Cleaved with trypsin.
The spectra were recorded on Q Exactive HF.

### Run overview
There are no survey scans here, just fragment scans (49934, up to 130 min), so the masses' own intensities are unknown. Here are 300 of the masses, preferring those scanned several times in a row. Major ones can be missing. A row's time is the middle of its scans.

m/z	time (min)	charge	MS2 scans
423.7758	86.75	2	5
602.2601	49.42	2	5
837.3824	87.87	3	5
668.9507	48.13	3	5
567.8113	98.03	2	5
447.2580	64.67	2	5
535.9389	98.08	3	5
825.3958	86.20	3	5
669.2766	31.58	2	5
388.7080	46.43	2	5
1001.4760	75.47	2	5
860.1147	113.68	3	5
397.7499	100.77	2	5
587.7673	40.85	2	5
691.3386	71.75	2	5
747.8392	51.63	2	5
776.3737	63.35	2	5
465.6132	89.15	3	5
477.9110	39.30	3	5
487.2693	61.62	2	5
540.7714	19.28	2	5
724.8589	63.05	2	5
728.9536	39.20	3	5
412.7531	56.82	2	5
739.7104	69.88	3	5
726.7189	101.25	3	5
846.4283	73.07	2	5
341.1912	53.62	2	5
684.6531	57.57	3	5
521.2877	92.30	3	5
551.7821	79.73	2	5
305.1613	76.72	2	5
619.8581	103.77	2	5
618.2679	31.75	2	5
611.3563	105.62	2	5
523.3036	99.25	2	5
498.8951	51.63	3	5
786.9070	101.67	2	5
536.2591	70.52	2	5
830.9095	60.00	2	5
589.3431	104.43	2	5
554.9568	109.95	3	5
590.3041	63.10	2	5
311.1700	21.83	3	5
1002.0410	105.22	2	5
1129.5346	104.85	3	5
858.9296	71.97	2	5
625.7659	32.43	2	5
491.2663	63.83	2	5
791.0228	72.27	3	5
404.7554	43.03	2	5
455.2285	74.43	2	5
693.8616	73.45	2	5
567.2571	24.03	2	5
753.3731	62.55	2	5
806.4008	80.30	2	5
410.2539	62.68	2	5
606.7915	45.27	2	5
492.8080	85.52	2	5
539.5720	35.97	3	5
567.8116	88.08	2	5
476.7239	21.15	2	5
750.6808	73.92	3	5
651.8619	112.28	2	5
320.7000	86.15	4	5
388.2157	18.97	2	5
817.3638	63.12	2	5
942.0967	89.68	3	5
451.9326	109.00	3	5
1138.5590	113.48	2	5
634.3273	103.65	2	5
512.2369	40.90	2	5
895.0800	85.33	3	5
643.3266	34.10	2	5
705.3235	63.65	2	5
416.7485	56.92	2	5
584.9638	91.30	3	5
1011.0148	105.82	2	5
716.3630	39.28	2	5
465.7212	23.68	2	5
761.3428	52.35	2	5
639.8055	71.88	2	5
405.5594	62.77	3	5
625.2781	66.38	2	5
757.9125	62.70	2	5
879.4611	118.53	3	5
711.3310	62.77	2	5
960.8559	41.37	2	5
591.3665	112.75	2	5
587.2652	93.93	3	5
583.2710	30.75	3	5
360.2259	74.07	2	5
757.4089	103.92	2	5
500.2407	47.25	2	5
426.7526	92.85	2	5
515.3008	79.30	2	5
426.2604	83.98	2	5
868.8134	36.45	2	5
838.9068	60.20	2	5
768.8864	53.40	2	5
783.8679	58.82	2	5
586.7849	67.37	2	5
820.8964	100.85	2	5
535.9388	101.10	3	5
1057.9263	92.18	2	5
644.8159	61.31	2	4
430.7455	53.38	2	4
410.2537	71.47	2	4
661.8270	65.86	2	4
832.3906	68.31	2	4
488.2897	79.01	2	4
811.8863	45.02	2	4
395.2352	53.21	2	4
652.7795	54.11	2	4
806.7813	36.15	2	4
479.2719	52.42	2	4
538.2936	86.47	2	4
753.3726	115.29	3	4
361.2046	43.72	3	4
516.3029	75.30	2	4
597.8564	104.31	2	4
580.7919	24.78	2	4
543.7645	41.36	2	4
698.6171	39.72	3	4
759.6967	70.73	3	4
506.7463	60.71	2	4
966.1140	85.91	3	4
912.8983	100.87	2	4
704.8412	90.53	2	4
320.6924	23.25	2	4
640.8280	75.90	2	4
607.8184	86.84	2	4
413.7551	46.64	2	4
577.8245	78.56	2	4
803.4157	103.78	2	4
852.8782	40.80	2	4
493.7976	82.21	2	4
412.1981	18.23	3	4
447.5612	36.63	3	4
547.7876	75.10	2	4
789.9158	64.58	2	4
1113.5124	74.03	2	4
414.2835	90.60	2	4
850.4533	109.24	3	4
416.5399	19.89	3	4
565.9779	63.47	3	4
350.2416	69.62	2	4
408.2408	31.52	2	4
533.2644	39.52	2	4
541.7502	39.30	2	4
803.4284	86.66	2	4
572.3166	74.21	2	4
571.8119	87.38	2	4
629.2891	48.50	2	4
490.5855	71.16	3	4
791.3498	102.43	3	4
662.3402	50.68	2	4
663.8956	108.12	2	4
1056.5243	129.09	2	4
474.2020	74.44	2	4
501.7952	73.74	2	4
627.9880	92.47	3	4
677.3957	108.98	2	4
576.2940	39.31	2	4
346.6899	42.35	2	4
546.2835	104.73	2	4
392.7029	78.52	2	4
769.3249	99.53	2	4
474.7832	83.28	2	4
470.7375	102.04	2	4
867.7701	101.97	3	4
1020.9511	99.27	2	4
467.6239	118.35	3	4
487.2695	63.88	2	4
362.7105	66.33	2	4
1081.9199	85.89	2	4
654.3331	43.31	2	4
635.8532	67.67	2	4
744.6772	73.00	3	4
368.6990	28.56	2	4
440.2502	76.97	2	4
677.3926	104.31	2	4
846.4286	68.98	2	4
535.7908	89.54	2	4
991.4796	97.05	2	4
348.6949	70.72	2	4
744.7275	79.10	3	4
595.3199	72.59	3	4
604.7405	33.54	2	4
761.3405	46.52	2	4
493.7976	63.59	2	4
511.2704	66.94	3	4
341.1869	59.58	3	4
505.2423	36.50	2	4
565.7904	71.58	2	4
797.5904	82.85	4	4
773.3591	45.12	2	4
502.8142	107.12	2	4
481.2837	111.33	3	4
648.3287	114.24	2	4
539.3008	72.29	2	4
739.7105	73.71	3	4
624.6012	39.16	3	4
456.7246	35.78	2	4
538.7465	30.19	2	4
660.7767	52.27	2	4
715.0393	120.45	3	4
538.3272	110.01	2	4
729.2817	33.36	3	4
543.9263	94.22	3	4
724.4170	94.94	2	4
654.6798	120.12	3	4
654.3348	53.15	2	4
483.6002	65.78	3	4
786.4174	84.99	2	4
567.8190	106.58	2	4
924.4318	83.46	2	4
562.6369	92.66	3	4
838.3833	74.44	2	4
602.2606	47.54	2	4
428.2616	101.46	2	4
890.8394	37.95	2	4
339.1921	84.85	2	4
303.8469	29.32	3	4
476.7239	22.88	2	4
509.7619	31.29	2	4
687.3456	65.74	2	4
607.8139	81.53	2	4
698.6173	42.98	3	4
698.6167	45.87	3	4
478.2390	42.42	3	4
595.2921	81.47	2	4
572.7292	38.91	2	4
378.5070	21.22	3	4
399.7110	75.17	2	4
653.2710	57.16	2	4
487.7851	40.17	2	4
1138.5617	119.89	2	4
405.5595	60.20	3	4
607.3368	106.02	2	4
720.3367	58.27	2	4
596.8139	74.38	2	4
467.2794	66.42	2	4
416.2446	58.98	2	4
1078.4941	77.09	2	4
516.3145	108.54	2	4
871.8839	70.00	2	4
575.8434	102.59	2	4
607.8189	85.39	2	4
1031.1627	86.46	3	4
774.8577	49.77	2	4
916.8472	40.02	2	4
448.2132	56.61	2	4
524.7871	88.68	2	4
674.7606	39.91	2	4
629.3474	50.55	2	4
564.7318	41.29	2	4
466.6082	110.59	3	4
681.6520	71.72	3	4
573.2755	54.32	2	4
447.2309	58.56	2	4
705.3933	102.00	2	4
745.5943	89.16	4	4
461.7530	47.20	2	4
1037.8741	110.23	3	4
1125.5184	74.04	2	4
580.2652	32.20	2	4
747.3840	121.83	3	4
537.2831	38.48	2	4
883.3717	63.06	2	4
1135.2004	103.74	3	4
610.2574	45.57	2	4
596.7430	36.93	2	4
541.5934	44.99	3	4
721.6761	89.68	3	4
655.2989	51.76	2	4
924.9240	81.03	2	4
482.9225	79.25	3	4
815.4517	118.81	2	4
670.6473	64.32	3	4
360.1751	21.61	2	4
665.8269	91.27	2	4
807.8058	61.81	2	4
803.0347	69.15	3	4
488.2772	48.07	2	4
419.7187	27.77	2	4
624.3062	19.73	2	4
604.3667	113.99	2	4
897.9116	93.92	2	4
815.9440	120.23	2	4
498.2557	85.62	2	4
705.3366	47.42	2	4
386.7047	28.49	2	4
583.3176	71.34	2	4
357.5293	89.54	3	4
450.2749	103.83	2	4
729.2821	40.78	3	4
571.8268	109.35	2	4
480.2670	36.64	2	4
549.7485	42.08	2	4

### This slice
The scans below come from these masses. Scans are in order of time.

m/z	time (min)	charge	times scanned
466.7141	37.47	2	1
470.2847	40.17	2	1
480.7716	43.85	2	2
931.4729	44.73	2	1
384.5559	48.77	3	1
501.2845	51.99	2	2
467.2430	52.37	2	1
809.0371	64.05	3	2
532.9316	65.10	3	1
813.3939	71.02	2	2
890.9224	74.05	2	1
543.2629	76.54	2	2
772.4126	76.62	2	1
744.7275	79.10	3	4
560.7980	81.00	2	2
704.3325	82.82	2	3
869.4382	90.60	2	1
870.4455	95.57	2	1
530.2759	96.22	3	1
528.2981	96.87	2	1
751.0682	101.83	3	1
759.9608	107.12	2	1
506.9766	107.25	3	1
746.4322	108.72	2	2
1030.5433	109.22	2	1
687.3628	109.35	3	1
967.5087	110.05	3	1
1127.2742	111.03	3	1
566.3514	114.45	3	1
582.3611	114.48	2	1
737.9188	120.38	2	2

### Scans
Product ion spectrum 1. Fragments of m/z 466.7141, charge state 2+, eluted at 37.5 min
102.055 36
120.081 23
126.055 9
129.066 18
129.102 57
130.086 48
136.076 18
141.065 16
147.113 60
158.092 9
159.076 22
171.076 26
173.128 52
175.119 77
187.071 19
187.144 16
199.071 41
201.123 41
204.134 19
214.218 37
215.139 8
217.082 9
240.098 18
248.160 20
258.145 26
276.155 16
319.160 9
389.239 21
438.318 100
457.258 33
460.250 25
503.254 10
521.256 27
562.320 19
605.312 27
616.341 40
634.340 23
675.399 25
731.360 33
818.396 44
Peaks accounted for: y1 +K (147.113) | y2 +E (276.155) | y3 +L (389.239) | y5 +SE (605.312) | b2 +(pyro)-QS (199.071) | y1-H2O (129.102) | y1-NH3 (130.086) | y2-H2O (258.145) | a2 (171.076) | Imm-E (102.055)
Call: (pyro)-QSESELEK
Confidence: fairly high, 90%
Other candidates: none

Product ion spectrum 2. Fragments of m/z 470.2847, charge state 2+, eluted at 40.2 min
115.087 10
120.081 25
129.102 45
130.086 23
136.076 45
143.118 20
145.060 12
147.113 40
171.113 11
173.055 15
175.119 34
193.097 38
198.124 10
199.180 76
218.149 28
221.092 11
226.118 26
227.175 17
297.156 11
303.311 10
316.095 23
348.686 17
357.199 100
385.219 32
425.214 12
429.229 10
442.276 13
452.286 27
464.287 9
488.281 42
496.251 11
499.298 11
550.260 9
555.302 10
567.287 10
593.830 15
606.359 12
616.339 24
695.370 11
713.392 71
Peaks accounted for: y1 +K (147.113) | y2 +A (218.149) | y5 +AQA (488.281) | y6 +Q (616.339) | y7 +P (713.392) | y7++ (357.199) | b2 +LL (227.175) | b4 +PQ (452.286) | y1-H2O (129.102) | y1-NH3 (130.086) | y7-NH3++ (348.686) | a2 (199.180) | internal PQ-CO (198.124) | internal PQ (226.118) | internal PQA (297.156) | internal PQAQ (425.214) | internal PQAQA (496.251) | internal PQAQAA (567.287)
Call: LLPQAQAAK
Confidence: high, 99%
Other candidates: none

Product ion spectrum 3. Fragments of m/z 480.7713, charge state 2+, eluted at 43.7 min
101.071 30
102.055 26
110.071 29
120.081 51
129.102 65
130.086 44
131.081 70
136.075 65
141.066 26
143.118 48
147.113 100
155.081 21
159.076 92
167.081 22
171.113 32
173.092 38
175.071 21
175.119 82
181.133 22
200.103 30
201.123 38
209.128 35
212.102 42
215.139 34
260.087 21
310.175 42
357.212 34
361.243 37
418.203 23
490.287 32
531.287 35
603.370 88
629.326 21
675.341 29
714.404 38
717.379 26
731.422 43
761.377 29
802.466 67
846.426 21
Peaks accounted for: y1 +K (147.113) | y3 +TI (361.243) | y4 +E (490.287) | y5 +L (603.370) | y6 +Q (731.422) | y7 +A (802.466) | b2 +AS (159.076) | y1-H2O (129.102) | y1-NH3 (130.086) | y6-NH3 (714.404) | y6-H2O++ (357.212) | b2-H2O (141.066) | b3-H2O (212.102) | a2 (131.081) | internal AQ (200.103) | internal TI (215.139) | Imm-Q (101.071) | Imm-E (102.055)
Call: ASAQLETIK
Confidence: high, 99%
Other candidates: none

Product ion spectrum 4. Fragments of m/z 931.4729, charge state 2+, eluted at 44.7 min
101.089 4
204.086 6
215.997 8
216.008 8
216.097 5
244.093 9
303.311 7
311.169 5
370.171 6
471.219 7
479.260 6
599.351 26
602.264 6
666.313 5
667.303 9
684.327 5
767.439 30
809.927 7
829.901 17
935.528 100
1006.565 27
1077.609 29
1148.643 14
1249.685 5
Peaks accounted for: y7 (599.351) | y9 +PA (767.439) | y11 +PA (935.528) | y12 +A (1006.565) | y13 +A (1077.609) | y14 +A (1148.643) | y15 +T (1249.685) | y19++ (809.927) | b2 +NE (244.093) | a2 (216.097) | internal AAAP (311.169) | internal PASN (370.171) | internal PASNT (471.219) | internal PAPAAA (479.260)
Call: NEPASNTAAAPAPAPAAAAAK
Confidence: fairly high, 90%
Other candidates: none

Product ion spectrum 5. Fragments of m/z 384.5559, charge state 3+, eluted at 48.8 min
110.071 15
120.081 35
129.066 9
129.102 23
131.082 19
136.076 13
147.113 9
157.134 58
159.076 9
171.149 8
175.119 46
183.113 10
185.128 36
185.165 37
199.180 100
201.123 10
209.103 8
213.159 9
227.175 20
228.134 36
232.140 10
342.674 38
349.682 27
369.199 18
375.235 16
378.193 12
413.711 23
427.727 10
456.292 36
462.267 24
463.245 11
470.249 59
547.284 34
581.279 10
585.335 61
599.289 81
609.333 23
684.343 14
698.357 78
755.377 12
Peaks accounted for: y1 +R (175.119) | y3 +SL (375.235) | y5 +GN(deam) (547.284) | y6 +H (684.343) | y6++ (342.674) | y7 +A (755.377) | y7++ (378.193) | y8++ +A (413.711) | y9++ +I (470.249) | b2 +VI (213.159) | a2 (185.165) | Imm-H (110.071)
Call: VIIAAHGN(deam)SLR
Confidence: fairly high, 95%
Other candidates: none

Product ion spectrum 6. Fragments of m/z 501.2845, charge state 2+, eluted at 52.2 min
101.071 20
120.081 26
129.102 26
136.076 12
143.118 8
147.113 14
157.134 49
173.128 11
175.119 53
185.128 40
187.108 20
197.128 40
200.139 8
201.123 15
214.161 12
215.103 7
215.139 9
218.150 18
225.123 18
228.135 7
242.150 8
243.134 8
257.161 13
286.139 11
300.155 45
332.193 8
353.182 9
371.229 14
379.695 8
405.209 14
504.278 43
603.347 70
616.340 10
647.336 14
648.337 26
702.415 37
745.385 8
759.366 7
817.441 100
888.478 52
Peaks accounted for: y1 +R (175.119) | y3 +TE (405.209) | y4 +V (504.278) | y5 +V (603.347) | y6 +V (702.415) | y7 +D (817.441) | y8 +A (888.478) | b2 +IA (185.128) | b3 +D (300.155) | a2 (157.134) | internal VT-CO (173.128) | internal DV-CO (187.108) | internal VT (201.123) | internal DV (215.103) | internal ADV (286.139)
Call: IADVVVTER
Confidence: high, 99%
Other candidates: none

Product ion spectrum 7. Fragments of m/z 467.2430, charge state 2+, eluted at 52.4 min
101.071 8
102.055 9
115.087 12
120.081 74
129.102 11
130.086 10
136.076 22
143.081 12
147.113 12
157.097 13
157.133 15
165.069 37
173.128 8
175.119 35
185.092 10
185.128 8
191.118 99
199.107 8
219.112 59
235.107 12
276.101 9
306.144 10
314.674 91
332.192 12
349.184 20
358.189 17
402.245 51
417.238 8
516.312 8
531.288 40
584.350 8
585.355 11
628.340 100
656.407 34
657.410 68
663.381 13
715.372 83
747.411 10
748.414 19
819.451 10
Peaks accounted for: y1 +R (175.119) | y4 +GGL (402.245) | y5 +E (531.288) | y6 +P (628.340) | y6++ (314.674) | y7 +S (715.372) | y7++ (358.189) | b2 +AF (219.112) | b3 +S (306.144) | y7-H2O++ (349.184) | a2 (191.118) | internal SP-CO (157.097) | internal SP (185.092) | internal FS (235.107) | Imm-E (102.055) | Imm-F (120.081)
Call: AFSPEGGLR
Confidence: high, 99%
Other candidates: none

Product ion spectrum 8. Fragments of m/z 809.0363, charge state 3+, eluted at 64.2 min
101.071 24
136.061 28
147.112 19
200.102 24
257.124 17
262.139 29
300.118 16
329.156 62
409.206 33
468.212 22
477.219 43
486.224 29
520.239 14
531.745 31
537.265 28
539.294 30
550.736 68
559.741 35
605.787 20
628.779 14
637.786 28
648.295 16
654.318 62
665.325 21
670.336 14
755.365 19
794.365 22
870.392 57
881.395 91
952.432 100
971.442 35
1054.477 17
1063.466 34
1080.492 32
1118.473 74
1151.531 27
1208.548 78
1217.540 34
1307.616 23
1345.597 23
Peaks accounted for: y1 +K (147.112) | y2 +D (262.139) | y3 +F (409.206) | y4 +Q (537.265) | y5 +Q (665.325) | y6 +E (794.365) | y7 +S (881.395) | y8 +A (952.432) | y9 +Q (1080.492) | y10 +A (1151.531) | y11 +G (1208.548) | y12 +V (1307.616) | b3 +RGD (329.156) | b5 +PL (539.294) | b6 +D (654.318) | b7 +T (755.365) | b8 +D (870.392) | b9 +T (971.442) | b9++ (486.224) | b10 +M(ox) (1118.473) | b10++ (559.741) | b11 +V (1217.540) | b12++ +G (637.786) | b13 +A (1345.597) | y4-NH3 (520.239) | y5-NH3 (648.295) | y8-NH3++ (468.212) | y9-NH3 (1063.466) | y9-H2O++ (531.745) | b9-H2O++ (477.219) | b10-CH4SO (1054.477) | b10-H2O++ (550.736) | b12-H2O++ (628.779) | internal AQ (200.102) | internal QQ (257.124) | Imm-Q (101.071)
Call: RGDPLDTDTM(ox)VGAQASEQQFDK
Confidence: high, 99%
Other candidates: none

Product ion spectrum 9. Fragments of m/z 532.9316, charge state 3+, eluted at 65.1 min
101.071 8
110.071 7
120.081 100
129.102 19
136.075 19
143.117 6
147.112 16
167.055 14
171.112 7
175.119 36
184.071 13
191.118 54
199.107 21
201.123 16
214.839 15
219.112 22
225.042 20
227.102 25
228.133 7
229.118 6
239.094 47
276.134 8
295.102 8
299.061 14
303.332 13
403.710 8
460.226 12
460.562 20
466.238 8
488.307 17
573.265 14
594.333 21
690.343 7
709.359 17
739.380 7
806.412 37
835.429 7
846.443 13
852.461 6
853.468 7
Peaks accounted for: y1 +R (175.119) | y3 +YQ (466.238) | y4 +K (594.333) | y5 +N(deam) (709.359) | y6 +P (806.412) | y6++ (403.710) | y11+++ (460.226) | b2 +FA (219.112) | a2 (191.118) | internal PE-CO (199.107) | internal PE (227.102) | internal FQ (276.134) | internal PEFQA (573.265) | Imm-Q (101.071) | Imm-F (120.081) | Imm-Y (136.075) | y11+++ isotope (460.562)
Call: FAPEFQAPN(deam)KYQR
Confidence: high, 98%
Other candidates: none

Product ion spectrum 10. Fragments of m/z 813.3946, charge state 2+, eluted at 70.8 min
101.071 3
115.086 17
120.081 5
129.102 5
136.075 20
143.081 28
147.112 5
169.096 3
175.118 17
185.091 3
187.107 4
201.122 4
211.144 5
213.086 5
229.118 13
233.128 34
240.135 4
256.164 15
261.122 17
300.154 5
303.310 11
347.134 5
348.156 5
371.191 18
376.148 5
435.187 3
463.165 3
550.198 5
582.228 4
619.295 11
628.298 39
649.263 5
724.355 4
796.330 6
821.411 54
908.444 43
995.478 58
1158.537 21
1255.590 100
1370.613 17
Peaks accounted for: y1 +R (175.118) | y6 (724.355) | y7 +P (821.411) | y8 +S (908.444) | y9 +S (995.478) | y10 +Y (1158.537) | y11 +P (1255.590) | y11++ (628.298) | y12 +D (1370.613) | b2 +AA (143.081) | b3 +L (256.164) | b4 +D (371.191) | y11-H2O++ (619.295) | a2 (115.086) | internal SP (185.091) | internal LD-CO (201.122) | internal DP (213.086) | internal LD (229.118) | internal PY-CO (233.128) | internal PY (261.122) | internal ALD (300.154) | internal PYS (348.156) | internal DPY (376.148) | internal PYSS (435.187) | Imm-Y (136.075)
Call: AALDPYSSPTGEVYR
Confidence: high, 99%
Other candidates: none

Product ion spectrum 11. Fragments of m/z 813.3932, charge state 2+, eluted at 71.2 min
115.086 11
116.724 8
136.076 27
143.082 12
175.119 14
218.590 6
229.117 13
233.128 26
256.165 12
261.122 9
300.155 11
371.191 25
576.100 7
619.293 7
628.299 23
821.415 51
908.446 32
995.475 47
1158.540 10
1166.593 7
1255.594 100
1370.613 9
The same precursor as scan 10 and at about the same time. Recurring here: scan 10's y1, y7, y8, y9, y10, y11, y11++ and y12.
Peaks accounted for: y1 +R (175.119) | y7 (821.415) | y8 +S (908.446) | y9 +S (995.475) | y10 +Y (1158.540) | y11 +P (1255.594) | y11++ (628.299) | y12 +D (1370.613) | b2 +AA (143.082) | b3 +L (256.165) | b4 +D (371.191) | y11-H2O++ (619.293) | a2 (115.086) | internal LD (229.117) | internal PY-CO (233.128) | internal PY (261.122) | internal ALD (300.155) | Imm-Y (136.076)
Call: AALDPYSSPTGEVYR
Confidence: high, 99%
Other candidates: none

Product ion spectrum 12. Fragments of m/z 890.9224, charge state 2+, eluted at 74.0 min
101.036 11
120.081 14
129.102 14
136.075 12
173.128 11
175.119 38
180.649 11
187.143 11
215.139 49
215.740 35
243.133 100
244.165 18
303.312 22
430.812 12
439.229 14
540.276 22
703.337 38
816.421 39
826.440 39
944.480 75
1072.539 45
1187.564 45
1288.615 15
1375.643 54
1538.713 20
Peaks accounted for: y1 +R (175.119) | y3 +TY (439.229) | y4 +T (540.276) | y5 +Y (703.337) | y6 +L (816.421) | y8 +GA (944.480) | y9 +Q (1072.539) | y10 +D (1187.564) | y11 +T (1288.615) | y12 +S (1375.643) | y13 +Y (1538.713) | b2 +IE (243.133) | a2 (215.139) | Imm-Y (136.075)
Call: IEYSTDQGALYTTYR
Confidence: high, 99%
Other candidates: none

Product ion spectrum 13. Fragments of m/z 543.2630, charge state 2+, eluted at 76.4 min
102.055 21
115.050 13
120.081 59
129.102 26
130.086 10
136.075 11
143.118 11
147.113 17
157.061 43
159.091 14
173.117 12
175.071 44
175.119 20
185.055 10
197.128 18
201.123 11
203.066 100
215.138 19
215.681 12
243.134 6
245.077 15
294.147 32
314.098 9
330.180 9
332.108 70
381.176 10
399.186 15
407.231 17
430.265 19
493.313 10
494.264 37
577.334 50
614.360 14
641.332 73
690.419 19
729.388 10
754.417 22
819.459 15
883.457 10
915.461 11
Peaks accounted for: y1 +K (147.113) | y2 +M(ox) (294.147) | y3 +L (407.231) | y4 +S (494.264) | y5 +F (641.332) | y6 +I (754.417) | y7 +E (883.457) | b2 +SD (203.066) | b3 +E (332.108) | y1-H2O (129.102) | y1-NH3 (130.086) | y4-CH4SO (430.265) | y5-CH4SO (577.334) | y6-CH4SO (690.419) | y7-CH4SO (819.459) | b2-H2O (185.055) | b3-H2O (314.098) | a2 (175.071) | internal SL (201.123) | internal EI-CO (215.138) | internal EI (243.134) | internal DE (245.077) | Imm-E (102.055) | Imm-F (120.081)
Call: SDEIFSLM(ox)K
Confidence: high, 99%
Other candidates: none

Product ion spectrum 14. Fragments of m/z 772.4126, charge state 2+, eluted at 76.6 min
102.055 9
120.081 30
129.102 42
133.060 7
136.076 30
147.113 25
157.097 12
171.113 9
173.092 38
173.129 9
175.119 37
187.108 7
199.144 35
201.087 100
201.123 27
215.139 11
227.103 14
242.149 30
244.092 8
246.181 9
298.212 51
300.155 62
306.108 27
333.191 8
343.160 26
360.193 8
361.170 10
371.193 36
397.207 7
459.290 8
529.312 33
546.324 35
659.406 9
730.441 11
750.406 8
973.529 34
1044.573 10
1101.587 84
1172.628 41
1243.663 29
Peaks accounted for: y1 +K (147.113) | y2 +V (246.181) | y4 +NV (459.290) | y5 +S (546.324) | y6 +L (659.406) | y7 +A (730.441) | y9 +NE (973.529) | y10 +A (1044.573) | y11 +G (1101.587) | y12 +A (1172.628) | y13 +A (1243.663) | b2 +AE (201.087) | b3 +V (300.155) | b4 +A (371.193) | y1-H2O (129.102) | a2 (173.092) | internal VA (171.113) | internal LS-CO (173.129) | internal VV (199.144) | internal LS (201.123) | internal VAA (242.149) | internal NE (244.092) | Imm-E (102.055)
Call: AEVAAGANEALSNVVK via the M+1 peak
Confidence: high, 99%
Other candidates: none

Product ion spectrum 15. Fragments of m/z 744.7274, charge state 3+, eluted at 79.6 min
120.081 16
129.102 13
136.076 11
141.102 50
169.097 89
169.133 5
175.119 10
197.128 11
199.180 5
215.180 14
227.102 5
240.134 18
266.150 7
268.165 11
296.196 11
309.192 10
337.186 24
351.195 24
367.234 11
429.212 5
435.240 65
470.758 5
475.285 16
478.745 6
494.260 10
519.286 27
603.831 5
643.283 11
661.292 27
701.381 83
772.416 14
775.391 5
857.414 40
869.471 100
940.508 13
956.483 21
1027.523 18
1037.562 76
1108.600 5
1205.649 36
Peaks accounted for: y4 (475.285) | y6 +PE (701.381) | y6++ (351.195) | y7 +A (772.416) | y8 +P (869.471) | y8++ (435.240) | y9 +A (940.508) | y9++ (470.758) | y10 +P (1037.562) | y10++ (519.286) | y11 +A (1108.600) | y12 +P (1205.649) | b7 (661.292) | b9 +PV (857.414) | b10 +V (956.483) | b11 +A (1027.523) | y1-H2O (129.102) | b7-H2O (643.283) | internal AP-CO (141.102) | internal AP (169.097) | internal PV-CO (169.133) | internal PV (197.128) | internal PE (227.102) | internal AAP (240.134) | internal PAP (266.150) | internal APV (268.165) | internal PVV (296.196) | internal APAP (337.186) | internal APVV (367.234) | internal PAPEV (494.260) | Imm-F (120.081)
Call: FGQGEAAPVVAPAPAPAPEVQTK
Confidence: high, 99%
Other candidates: none

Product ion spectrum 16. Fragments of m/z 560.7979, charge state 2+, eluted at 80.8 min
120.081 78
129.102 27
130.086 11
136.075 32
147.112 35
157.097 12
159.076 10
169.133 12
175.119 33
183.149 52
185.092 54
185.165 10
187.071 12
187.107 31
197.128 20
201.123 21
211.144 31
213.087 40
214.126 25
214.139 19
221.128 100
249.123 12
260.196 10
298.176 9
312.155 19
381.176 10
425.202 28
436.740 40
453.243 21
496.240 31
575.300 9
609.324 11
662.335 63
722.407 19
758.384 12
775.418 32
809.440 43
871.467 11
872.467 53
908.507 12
Peaks accounted for: y1 +K (147.112) | y3 +YD (425.202) | y4 +A (496.240) | y5 +I (609.324) | y6 +L (722.407) | y7 +S (809.440) | y8 +V (908.507) | b2 +DP (213.087) | b3 +V (312.155) | y1-H2O (129.102) | y1-NH3 (130.086) | b4-H2O (381.176) | a2 (185.092) | Imm-Y (136.075)
Call: DPVSLIAYDK
Confidence: high, 99%
Other candidates: none

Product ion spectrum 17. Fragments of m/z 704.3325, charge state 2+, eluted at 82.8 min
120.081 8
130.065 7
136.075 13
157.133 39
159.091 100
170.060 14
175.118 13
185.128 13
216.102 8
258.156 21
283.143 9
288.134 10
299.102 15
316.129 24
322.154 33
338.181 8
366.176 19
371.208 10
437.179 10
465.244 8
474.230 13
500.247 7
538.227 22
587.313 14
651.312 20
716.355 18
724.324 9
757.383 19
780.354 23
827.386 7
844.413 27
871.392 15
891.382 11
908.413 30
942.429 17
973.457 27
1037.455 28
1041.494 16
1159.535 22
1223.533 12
Peaks accounted for: y1 +R (175.118) | y2 +M(ox) (322.154) | y3 +D (437.179) | y4 +T (538.227) | y5 +L (651.312) | y6 +E (780.354) | y7 +Q (908.413) | y8 +E (1037.455) | y9 +W (1223.533) | b2 +AI (185.128) | b3 +W (371.208) | b4 +E (500.247) | y2-CH4SO (258.156) | y4-CH4SO (474.230) | y5-CH4SO (587.313) | y6-CH4SO (716.355) | y7-CH4SO (844.413) | y7-NH3 (891.382) | y8-CH4SO (973.457) | y9-CH4SO (1159.535) | a2 (157.133) | internal WE-CO (288.134) | internal WE (316.129) | Imm-W (159.091)
Call: AIWEQELTDM(ox)R
Confidence: high, 99%
Other candidates: none

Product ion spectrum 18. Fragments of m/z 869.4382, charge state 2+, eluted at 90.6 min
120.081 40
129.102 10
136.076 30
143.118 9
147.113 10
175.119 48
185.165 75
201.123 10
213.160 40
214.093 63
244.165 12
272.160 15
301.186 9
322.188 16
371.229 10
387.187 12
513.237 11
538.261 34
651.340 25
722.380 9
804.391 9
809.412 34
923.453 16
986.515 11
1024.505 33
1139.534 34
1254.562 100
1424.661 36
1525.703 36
Peaks accounted for: y1 +R (175.119) | y2 +F (322.188) | y4 +SE (538.261) | y5 +I (651.340) | y6 +A (722.380) | y7 +S (809.412) | y8 +N (923.453) | y9 +T (1024.505) | y10 +D (1139.534) | y11 +N(deam) (1254.562) | y13 +GI (1424.661) | y14 +T (1525.703) | b2 +LV (213.160) | b4 +TG (371.229) | y15-NH3++ (804.391) | a2 (185.165) | internal VT (201.123) | internal TGI (272.160) | internal TGIN(deam) (387.187) | Imm-F (120.081)
Call: LVTGIN(deam)DTNSAISEFR
Confidence: high, 99%
Other candidates: none

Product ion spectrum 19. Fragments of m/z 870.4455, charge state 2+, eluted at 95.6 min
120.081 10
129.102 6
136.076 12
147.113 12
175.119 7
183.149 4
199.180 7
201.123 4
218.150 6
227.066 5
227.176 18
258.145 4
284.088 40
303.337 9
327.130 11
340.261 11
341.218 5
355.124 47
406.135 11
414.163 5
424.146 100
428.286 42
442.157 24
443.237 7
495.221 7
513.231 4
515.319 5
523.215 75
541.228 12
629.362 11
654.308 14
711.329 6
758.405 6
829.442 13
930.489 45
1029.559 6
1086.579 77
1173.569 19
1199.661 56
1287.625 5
Peaks accounted for: y1 +K (147.113) | y2 +A (218.150) | y4 +PL (428.286) | y5 +S (515.319) | y6 +N (629.362) | y7 +E (758.405) | y8 +A (829.442) | y9 +T (930.489) | y10 +V (1029.559) | y11 +G (1086.579) | y12 +L (1199.661) | b2 +EN(-nh3) (227.066) | b3 +G (284.088) | b4 +A (355.124) | b5 +S (442.157) | b6 +V (541.228) | b7 +L (654.308) | b8 +G (711.329) | y1-H2O (129.102) | y2-NH3 (201.123) | b5-H2O (424.146) | b6-H2O (523.215) | a4 (327.130) | a5 (414.163) | a6 (513.231) | internal ASV (258.145)
Call: EN(-nh3)GASVLGVTAENSPLAK
Confidence: medium, 70%
Other candidates: none of these - very low, 30%

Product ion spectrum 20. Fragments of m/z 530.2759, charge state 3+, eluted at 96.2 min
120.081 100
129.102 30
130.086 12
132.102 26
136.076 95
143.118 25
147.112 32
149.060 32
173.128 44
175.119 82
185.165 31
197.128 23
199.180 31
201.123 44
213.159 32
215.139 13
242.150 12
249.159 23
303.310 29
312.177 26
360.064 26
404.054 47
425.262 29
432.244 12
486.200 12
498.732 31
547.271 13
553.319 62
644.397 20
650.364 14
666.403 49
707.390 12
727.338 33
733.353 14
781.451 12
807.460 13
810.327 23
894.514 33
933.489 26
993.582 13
Peaks accounted for: y1 +R (175.119) | y2 +H (312.177) | y3 +I (425.262) | y4 +Q (553.319) | y5 +L (666.403) | y7 +DI (894.514) | y8 +V (993.582) | b7 (810.327) | a2 (143.118) | Imm-Y (136.076)
Call: LGM(ox)DYVDILQIHR
Confidence: high, 99%
Other candidates: none

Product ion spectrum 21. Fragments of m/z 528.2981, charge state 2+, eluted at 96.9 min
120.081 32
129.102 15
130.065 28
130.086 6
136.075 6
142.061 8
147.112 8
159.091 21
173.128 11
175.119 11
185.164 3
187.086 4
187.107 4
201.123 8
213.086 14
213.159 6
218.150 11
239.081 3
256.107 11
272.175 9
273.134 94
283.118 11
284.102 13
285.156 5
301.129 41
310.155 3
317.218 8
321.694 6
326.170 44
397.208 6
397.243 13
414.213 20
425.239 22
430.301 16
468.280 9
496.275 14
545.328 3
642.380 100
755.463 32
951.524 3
Peaks accounted for: y1 +K (147.112) | y2 +A (218.150) | y3 +V (317.218) | y4 +L (430.301) | y5 +D (545.328) | y6 +P (642.380) | y6++ (321.694) | y7 +I (755.463) | b2 +NW (301.129) | b3 +I (414.213) | y1-H2O (129.102) | y1-NH3 (130.086) | y2-NH3 (201.123) | b2-H2O (283.118) | b2-NH3 (284.102) | a2 (273.134) | internal LV-CO (185.164) | internal PD (213.086) | internal LV (213.159) | internal IPD (326.170) | internal PDLV (425.239) | internal PDLVA (496.275) | Imm-W (159.091)
Call: NWIPDLVAK
Confidence: high, 99%
Other candidates: none

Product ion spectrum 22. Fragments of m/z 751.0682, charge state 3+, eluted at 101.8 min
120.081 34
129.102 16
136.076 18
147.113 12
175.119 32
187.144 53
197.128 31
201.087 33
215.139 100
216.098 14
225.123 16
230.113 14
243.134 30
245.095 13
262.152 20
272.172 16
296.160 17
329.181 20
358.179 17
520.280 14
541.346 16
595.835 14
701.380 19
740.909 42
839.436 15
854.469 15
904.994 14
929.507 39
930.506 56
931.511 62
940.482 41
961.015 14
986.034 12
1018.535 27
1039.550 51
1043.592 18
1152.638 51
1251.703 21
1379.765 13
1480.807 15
Peaks accounted for: y1 +R (175.119) | y7 (839.436) | y8 +T (940.482) | y9 +V (1039.550) | y9++ (520.280) | y10 +I (1152.638) | y11 +V (1251.703) | y12 +Q (1379.765) | y13 +T (1480.807) | y13++ (740.909) | y15++ +NI (854.469) | y16++ +T (904.994) | b2 +EL (243.134) | b2-H2O (225.123) | b3-H2O (296.160) | a2 (215.139) | internal AE (201.087) | internal TN (216.098) | internal TQ (230.113) | internal TNI (329.181)
Call: ELAETNITQVIVTHEVEVAR
Confidence: high, 99%
Other candidates: none

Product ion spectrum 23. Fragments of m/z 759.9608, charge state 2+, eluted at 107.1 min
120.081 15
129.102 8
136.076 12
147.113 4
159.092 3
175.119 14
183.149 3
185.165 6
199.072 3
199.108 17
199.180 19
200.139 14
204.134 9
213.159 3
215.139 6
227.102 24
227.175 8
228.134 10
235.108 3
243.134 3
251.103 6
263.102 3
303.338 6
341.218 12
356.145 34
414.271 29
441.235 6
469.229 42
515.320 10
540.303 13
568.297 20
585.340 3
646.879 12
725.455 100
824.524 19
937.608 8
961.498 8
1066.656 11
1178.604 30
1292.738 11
Peaks accounted for: y1 +K (147.113) | y2 +G (204.134) | y4 +PL (414.271) | y5 +T (515.320) | y7 +PI (725.455) | y8 +V (824.524) | y9 +L (937.608) | y10 +E (1066.656) | y12 +PE (1292.738) | y12++ (646.879) | b2 +LI (227.175) | y1-H2O (129.102) | a2 (199.180) | internal LV-CO (185.165) | internal TP (199.108) | internal LV (213.159) | internal IT (215.139) | internal PE (227.102) | internal EL (243.134) | internal PEE (356.145) | internal IPEE (469.229) | internal PEELV (568.297)
Call: LIPEELVPITPLGK
Confidence: high, 99%
Other candidates: none

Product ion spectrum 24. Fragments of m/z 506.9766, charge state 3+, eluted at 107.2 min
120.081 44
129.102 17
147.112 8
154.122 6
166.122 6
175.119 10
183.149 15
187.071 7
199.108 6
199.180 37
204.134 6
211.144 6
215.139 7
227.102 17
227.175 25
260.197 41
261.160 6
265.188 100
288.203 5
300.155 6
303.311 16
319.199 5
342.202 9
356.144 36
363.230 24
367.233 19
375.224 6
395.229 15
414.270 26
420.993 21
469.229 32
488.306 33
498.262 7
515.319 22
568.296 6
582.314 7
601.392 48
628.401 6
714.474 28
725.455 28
Same neutral mass as scan 23, at another charge and at about the same time. Recurring here: scan 23's b2, y1, y2, y4, y5 and y7.
Peaks accounted for: y1 +K (147.112) | y2 +G (204.134) | y4 +PL (414.270) | y5 +T (515.319) | y6 +I (628.401) | y7 +P (725.455) | y7++ (363.230) | b2 +LI (227.175) | b5 +PEE (582.314) | y1-H2O (129.102) | a2 (199.180) | internal ELV (342.202) | internal PEE (356.144) | internal IPEE (469.229) | internal PEELV (568.296)
Call: LIPEELVPITPLGK
Confidence: high, 99%
Other candidates: none

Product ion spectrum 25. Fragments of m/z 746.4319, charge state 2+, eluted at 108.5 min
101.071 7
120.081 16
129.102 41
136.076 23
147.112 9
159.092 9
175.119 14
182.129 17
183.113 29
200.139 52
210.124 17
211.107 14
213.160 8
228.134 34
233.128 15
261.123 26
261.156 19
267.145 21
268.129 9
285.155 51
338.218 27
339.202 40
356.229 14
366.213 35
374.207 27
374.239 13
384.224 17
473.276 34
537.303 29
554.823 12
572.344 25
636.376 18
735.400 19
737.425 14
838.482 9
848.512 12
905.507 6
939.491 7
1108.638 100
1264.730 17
Peaks accounted for: y1 +K (147.112) | y2 +N (261.156) | y3 +L (374.239) | y4 +Y (537.303) | y5 +V (636.376) | y9 (1108.638) | y9++ (554.823) | y11 +GV (1264.730) | b2 +QV (228.134) | b3 +G (285.155) | b4 +V (384.224) | y1-H2O (129.102) | y3-H2O (356.229) | b2-H2O (210.124) | b2-NH3 (211.107) | b3-H2O (267.145) | b3-NH3 (268.129) | b4-H2O (366.213) | b8-H2O (838.482) | a1 (101.071) | a2 (200.139) | parent-H2O++ (737.425) | internal IV (213.160) | internal PY-CO (233.128) | internal PY (261.123) | internal PYI (374.207) | internal VPYI (473.276) | internal PYIVV (572.344) | Imm-Y (136.076)
Call: QVGVPYIVVYLNK
Confidence: high, 99%
Other candidates: none

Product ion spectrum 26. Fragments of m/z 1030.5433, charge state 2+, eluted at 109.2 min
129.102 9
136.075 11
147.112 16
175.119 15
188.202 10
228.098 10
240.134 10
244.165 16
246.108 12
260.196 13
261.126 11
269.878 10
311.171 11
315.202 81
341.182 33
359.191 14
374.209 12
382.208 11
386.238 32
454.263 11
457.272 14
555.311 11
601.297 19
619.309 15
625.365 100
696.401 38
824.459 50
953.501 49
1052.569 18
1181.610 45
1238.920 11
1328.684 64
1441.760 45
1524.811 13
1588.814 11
Peaks accounted for: y1 +K (147.112) | y3 +PA (315.202) | y4 +A (386.238) | y5 +A (457.272) | y7 +PA (625.365) | y8 +A (696.401) | y10 +GA (824.459) | y11 +E (953.501) | y12 +V (1052.569) | y13 +E (1181.610) | y14 +F (1328.684) | y15 +I (1441.760) | b3 +TGS (246.108) | b4 +L (359.191) | b6 +IM(ox) (619.309) | y1-H2O (129.102) | b3-H2O (228.098) | b4-H2O (341.182) | b5-H2O (454.263) | b6-CH4SO (555.311) | b6-H2O (601.297) | internal AAP (240.134) | internal IM(ox) (261.126) | internal AAPA (311.171) | internal LIM(ox) (374.209)
Call: TGSLIM(ox)IFEVEGAAPAAAPAK
Confidence: high, 99%
Other candidates: none

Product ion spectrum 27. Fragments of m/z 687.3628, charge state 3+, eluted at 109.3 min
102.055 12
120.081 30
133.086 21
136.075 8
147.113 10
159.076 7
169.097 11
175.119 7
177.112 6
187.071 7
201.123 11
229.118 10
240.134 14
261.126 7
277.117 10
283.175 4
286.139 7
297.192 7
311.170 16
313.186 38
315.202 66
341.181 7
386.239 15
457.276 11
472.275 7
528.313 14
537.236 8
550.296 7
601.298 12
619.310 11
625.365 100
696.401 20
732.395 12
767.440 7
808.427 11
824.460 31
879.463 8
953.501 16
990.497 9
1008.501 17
The same neutral mass as scan 26, in a different charge state and at about the same time. Shared peaks include scan 26's y1, y3, y4, y5, y7, y8, y10 and y11.
Peaks accounted for: y1 +K (147.113) | y3 +PA (315.202) | y4 +A (386.239) | y5 +A (457.276) | y6 +A (528.313) | y7 +P (625.365) | y7++ (313.186) | y8 +A (696.401) | y9 +A (767.440) | y10 +G (824.460) | y11 +E (953.501) | b2 +TG (159.076) | b5 +SLI (472.275) | b6 +M(ox) (619.310) | b7 +I (732.395) | b8 +F (879.463) | b9 +E (1008.501) | y2-NH3 (201.123) | y3-H2O (297.192) | b4-H2O (341.181) | b6-H2O (601.298) | b9-H2O (990.497) | internal AP (169.097) | internal EG (187.071) | internal EV (229.118) | internal AAP (240.134) | internal IM(ox) (261.126) | internal FE (277.117) | internal VEG (286.139) | internal AAPA (311.170) | internal M(ox)IFE (537.236) | Imm-E (102.055) | Imm-F (120.081)
Call: TGSLIM(ox)IFEVEGAAPAAAPAK
Confidence: high, 99%
Other candidates: none

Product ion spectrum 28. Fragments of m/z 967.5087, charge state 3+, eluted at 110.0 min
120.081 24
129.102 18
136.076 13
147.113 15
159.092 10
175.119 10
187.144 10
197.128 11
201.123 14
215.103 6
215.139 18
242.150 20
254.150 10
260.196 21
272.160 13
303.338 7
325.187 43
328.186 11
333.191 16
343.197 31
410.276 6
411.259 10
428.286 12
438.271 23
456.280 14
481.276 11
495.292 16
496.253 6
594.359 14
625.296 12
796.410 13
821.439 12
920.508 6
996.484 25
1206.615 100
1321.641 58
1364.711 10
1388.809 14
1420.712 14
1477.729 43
Peaks accounted for: no assignments
Call: no confident match

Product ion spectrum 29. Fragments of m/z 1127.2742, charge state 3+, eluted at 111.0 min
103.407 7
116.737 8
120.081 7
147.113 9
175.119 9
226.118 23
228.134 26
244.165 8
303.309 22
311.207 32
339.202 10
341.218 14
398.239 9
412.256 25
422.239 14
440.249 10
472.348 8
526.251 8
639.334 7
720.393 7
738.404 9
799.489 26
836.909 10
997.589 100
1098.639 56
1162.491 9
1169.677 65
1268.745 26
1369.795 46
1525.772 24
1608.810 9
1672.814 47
Peaks accounted for: y1 +K (147.113) | y4 +IVI (472.348) | y7 +PTE (799.489) | y9 +PT (997.589) | y10 +T (1098.639) | y11 +A (1169.677) | y12 +V (1268.745) | y13 +T (1369.795) | b2 +LN (228.134) | b3 +L (341.218) | b4 +A (412.256) | b14 (1525.772) | b15 +M(ox) (1672.814) | b15++ (836.909) | b15-CH4SO (1608.810) | internal PAG (226.118) | internal PAGI (339.202) | internal NLAV (398.239) | internal PAGIT (440.249) | internal PTPTE (526.251) | internal PTPTEI (639.334) | Imm-F (120.081)
Call: LNLAVGFSHPVNFEM(ox)PAGITVATPTPTEIVIK
Confidence: fairly high, 90%
Other candidates: none

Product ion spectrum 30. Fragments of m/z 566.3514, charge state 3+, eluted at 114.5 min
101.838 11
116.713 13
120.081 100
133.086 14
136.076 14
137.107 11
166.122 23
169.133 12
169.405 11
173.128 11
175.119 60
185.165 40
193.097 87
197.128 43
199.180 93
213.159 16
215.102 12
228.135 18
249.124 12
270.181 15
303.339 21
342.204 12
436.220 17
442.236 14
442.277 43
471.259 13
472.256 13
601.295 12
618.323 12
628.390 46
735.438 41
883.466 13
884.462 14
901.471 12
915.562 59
Peaks accounted for: no assignments
Call: none found

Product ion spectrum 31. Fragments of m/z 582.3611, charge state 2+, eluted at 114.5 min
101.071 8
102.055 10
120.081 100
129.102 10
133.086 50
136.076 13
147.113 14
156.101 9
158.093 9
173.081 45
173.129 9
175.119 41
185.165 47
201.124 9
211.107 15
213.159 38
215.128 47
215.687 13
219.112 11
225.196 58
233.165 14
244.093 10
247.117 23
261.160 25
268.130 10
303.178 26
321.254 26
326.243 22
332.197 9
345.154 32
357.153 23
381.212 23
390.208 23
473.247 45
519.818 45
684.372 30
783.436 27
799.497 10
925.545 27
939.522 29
Peaks accounted for: no assignments
Call: unidentified

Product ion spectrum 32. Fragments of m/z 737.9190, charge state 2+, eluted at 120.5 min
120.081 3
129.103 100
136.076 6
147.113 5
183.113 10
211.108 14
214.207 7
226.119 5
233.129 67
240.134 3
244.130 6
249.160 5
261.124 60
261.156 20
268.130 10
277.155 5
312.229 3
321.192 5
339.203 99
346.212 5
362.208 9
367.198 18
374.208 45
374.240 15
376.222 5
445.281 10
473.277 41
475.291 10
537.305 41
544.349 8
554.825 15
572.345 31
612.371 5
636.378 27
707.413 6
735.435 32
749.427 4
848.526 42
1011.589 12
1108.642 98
Compared with scan 25, this peptide measures about 17.03 Da lighter. The peaks in common include that scan's y1, y2, y3, y4, y5, y9 and y9++. Shifted by that mass: that scan's b2 to 211.108, b3 to 268.130, b4 to 367.198.
Peaks accounted for: y1 +K (147.113) | y2 +N (261.156) | y3 +L (374.240) | y4 +Y (537.305) | y5 +V (636.378) | y6 +V (735.435) | y7 +I (848.526) | y8 +Y (1011.589) | y9 +P (1108.642) | y9++ (554.825) | b2 +(pyro)-QV (211.108) | b3 +G (268.130) | b4 +V (367.198) | y1-H2O (129.103) | y2-NH3 (244.130) | a2 (183.113) | a3 (240.134) | a4 (339.203) | internal PY-CO (233.129) | internal YI-CO (249.160) | internal PY (261.124) | internal YI (277.155) | internal IVV (312.229) | internal VVY (362.208) | internal PYI (374.208) | internal YIV (376.222) | internal VPYI (473.277) | internal YIVV (475.291) | internal PYIVV (572.345) | Imm-Y (136.076)
Call: (pyro)-QVGVPYIVVYLNK
Confidence: high, 99%
Other candidates: none

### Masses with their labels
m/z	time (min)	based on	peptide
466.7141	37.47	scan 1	(pyro)-QSESELEK
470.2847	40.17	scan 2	LLPQAQAAK
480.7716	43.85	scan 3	ASAQLETIK
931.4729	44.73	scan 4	NEPASNTAAAPAPAPAAAAAK
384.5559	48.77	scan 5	VIIAAHGN(deam)SLR
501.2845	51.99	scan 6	IADVVVTER
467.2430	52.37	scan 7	AFSPEGGLR
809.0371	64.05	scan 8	RGDPLDTDTM(ox)VGAQASEQQFDK
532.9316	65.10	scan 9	FAPEFQAPN(deam)KYQR
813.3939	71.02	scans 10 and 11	AALDPYSSPTGEVYR
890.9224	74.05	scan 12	IEYSTDQGALYTTYR
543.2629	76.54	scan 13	SDEIFSLM(ox)K
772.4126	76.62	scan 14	AEVAAGANEALSNVVK via the M+1 peak
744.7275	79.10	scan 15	FGQGEAAPVVAPAPAPAPEVQTK
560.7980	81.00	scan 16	DPVSLIAYDK
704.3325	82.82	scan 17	AIWEQELTDM(ox)R
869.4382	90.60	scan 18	LVTGIN(deam)DTNSAISEFR
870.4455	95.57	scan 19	EN(-nh3)GASVLGVTAENSPLAK (uncertain)
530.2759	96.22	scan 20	LGM(ox)DYVDILQIHR
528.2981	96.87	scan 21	NWIPDLVAK
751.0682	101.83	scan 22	ELAETNITQVIVTHEVEVAR
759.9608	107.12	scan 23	LIPEELVPITPLGK
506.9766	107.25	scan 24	LIPEELVPITPLGK
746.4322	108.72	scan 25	QVGVPYIVVYLNK
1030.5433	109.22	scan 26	TGSLIM(ox)IFEVEGAAPAAAPAK
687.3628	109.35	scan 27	TGSLIM(ox)IFEVEGAAPAAAPAK
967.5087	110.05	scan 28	unknown
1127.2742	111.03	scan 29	LNLAVGFSHPVNFEM(ox)PAGITVATPTPTEIVIK
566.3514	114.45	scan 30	unknown
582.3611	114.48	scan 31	unknown
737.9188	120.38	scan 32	(pyro)-QVGVPYIVVYLNK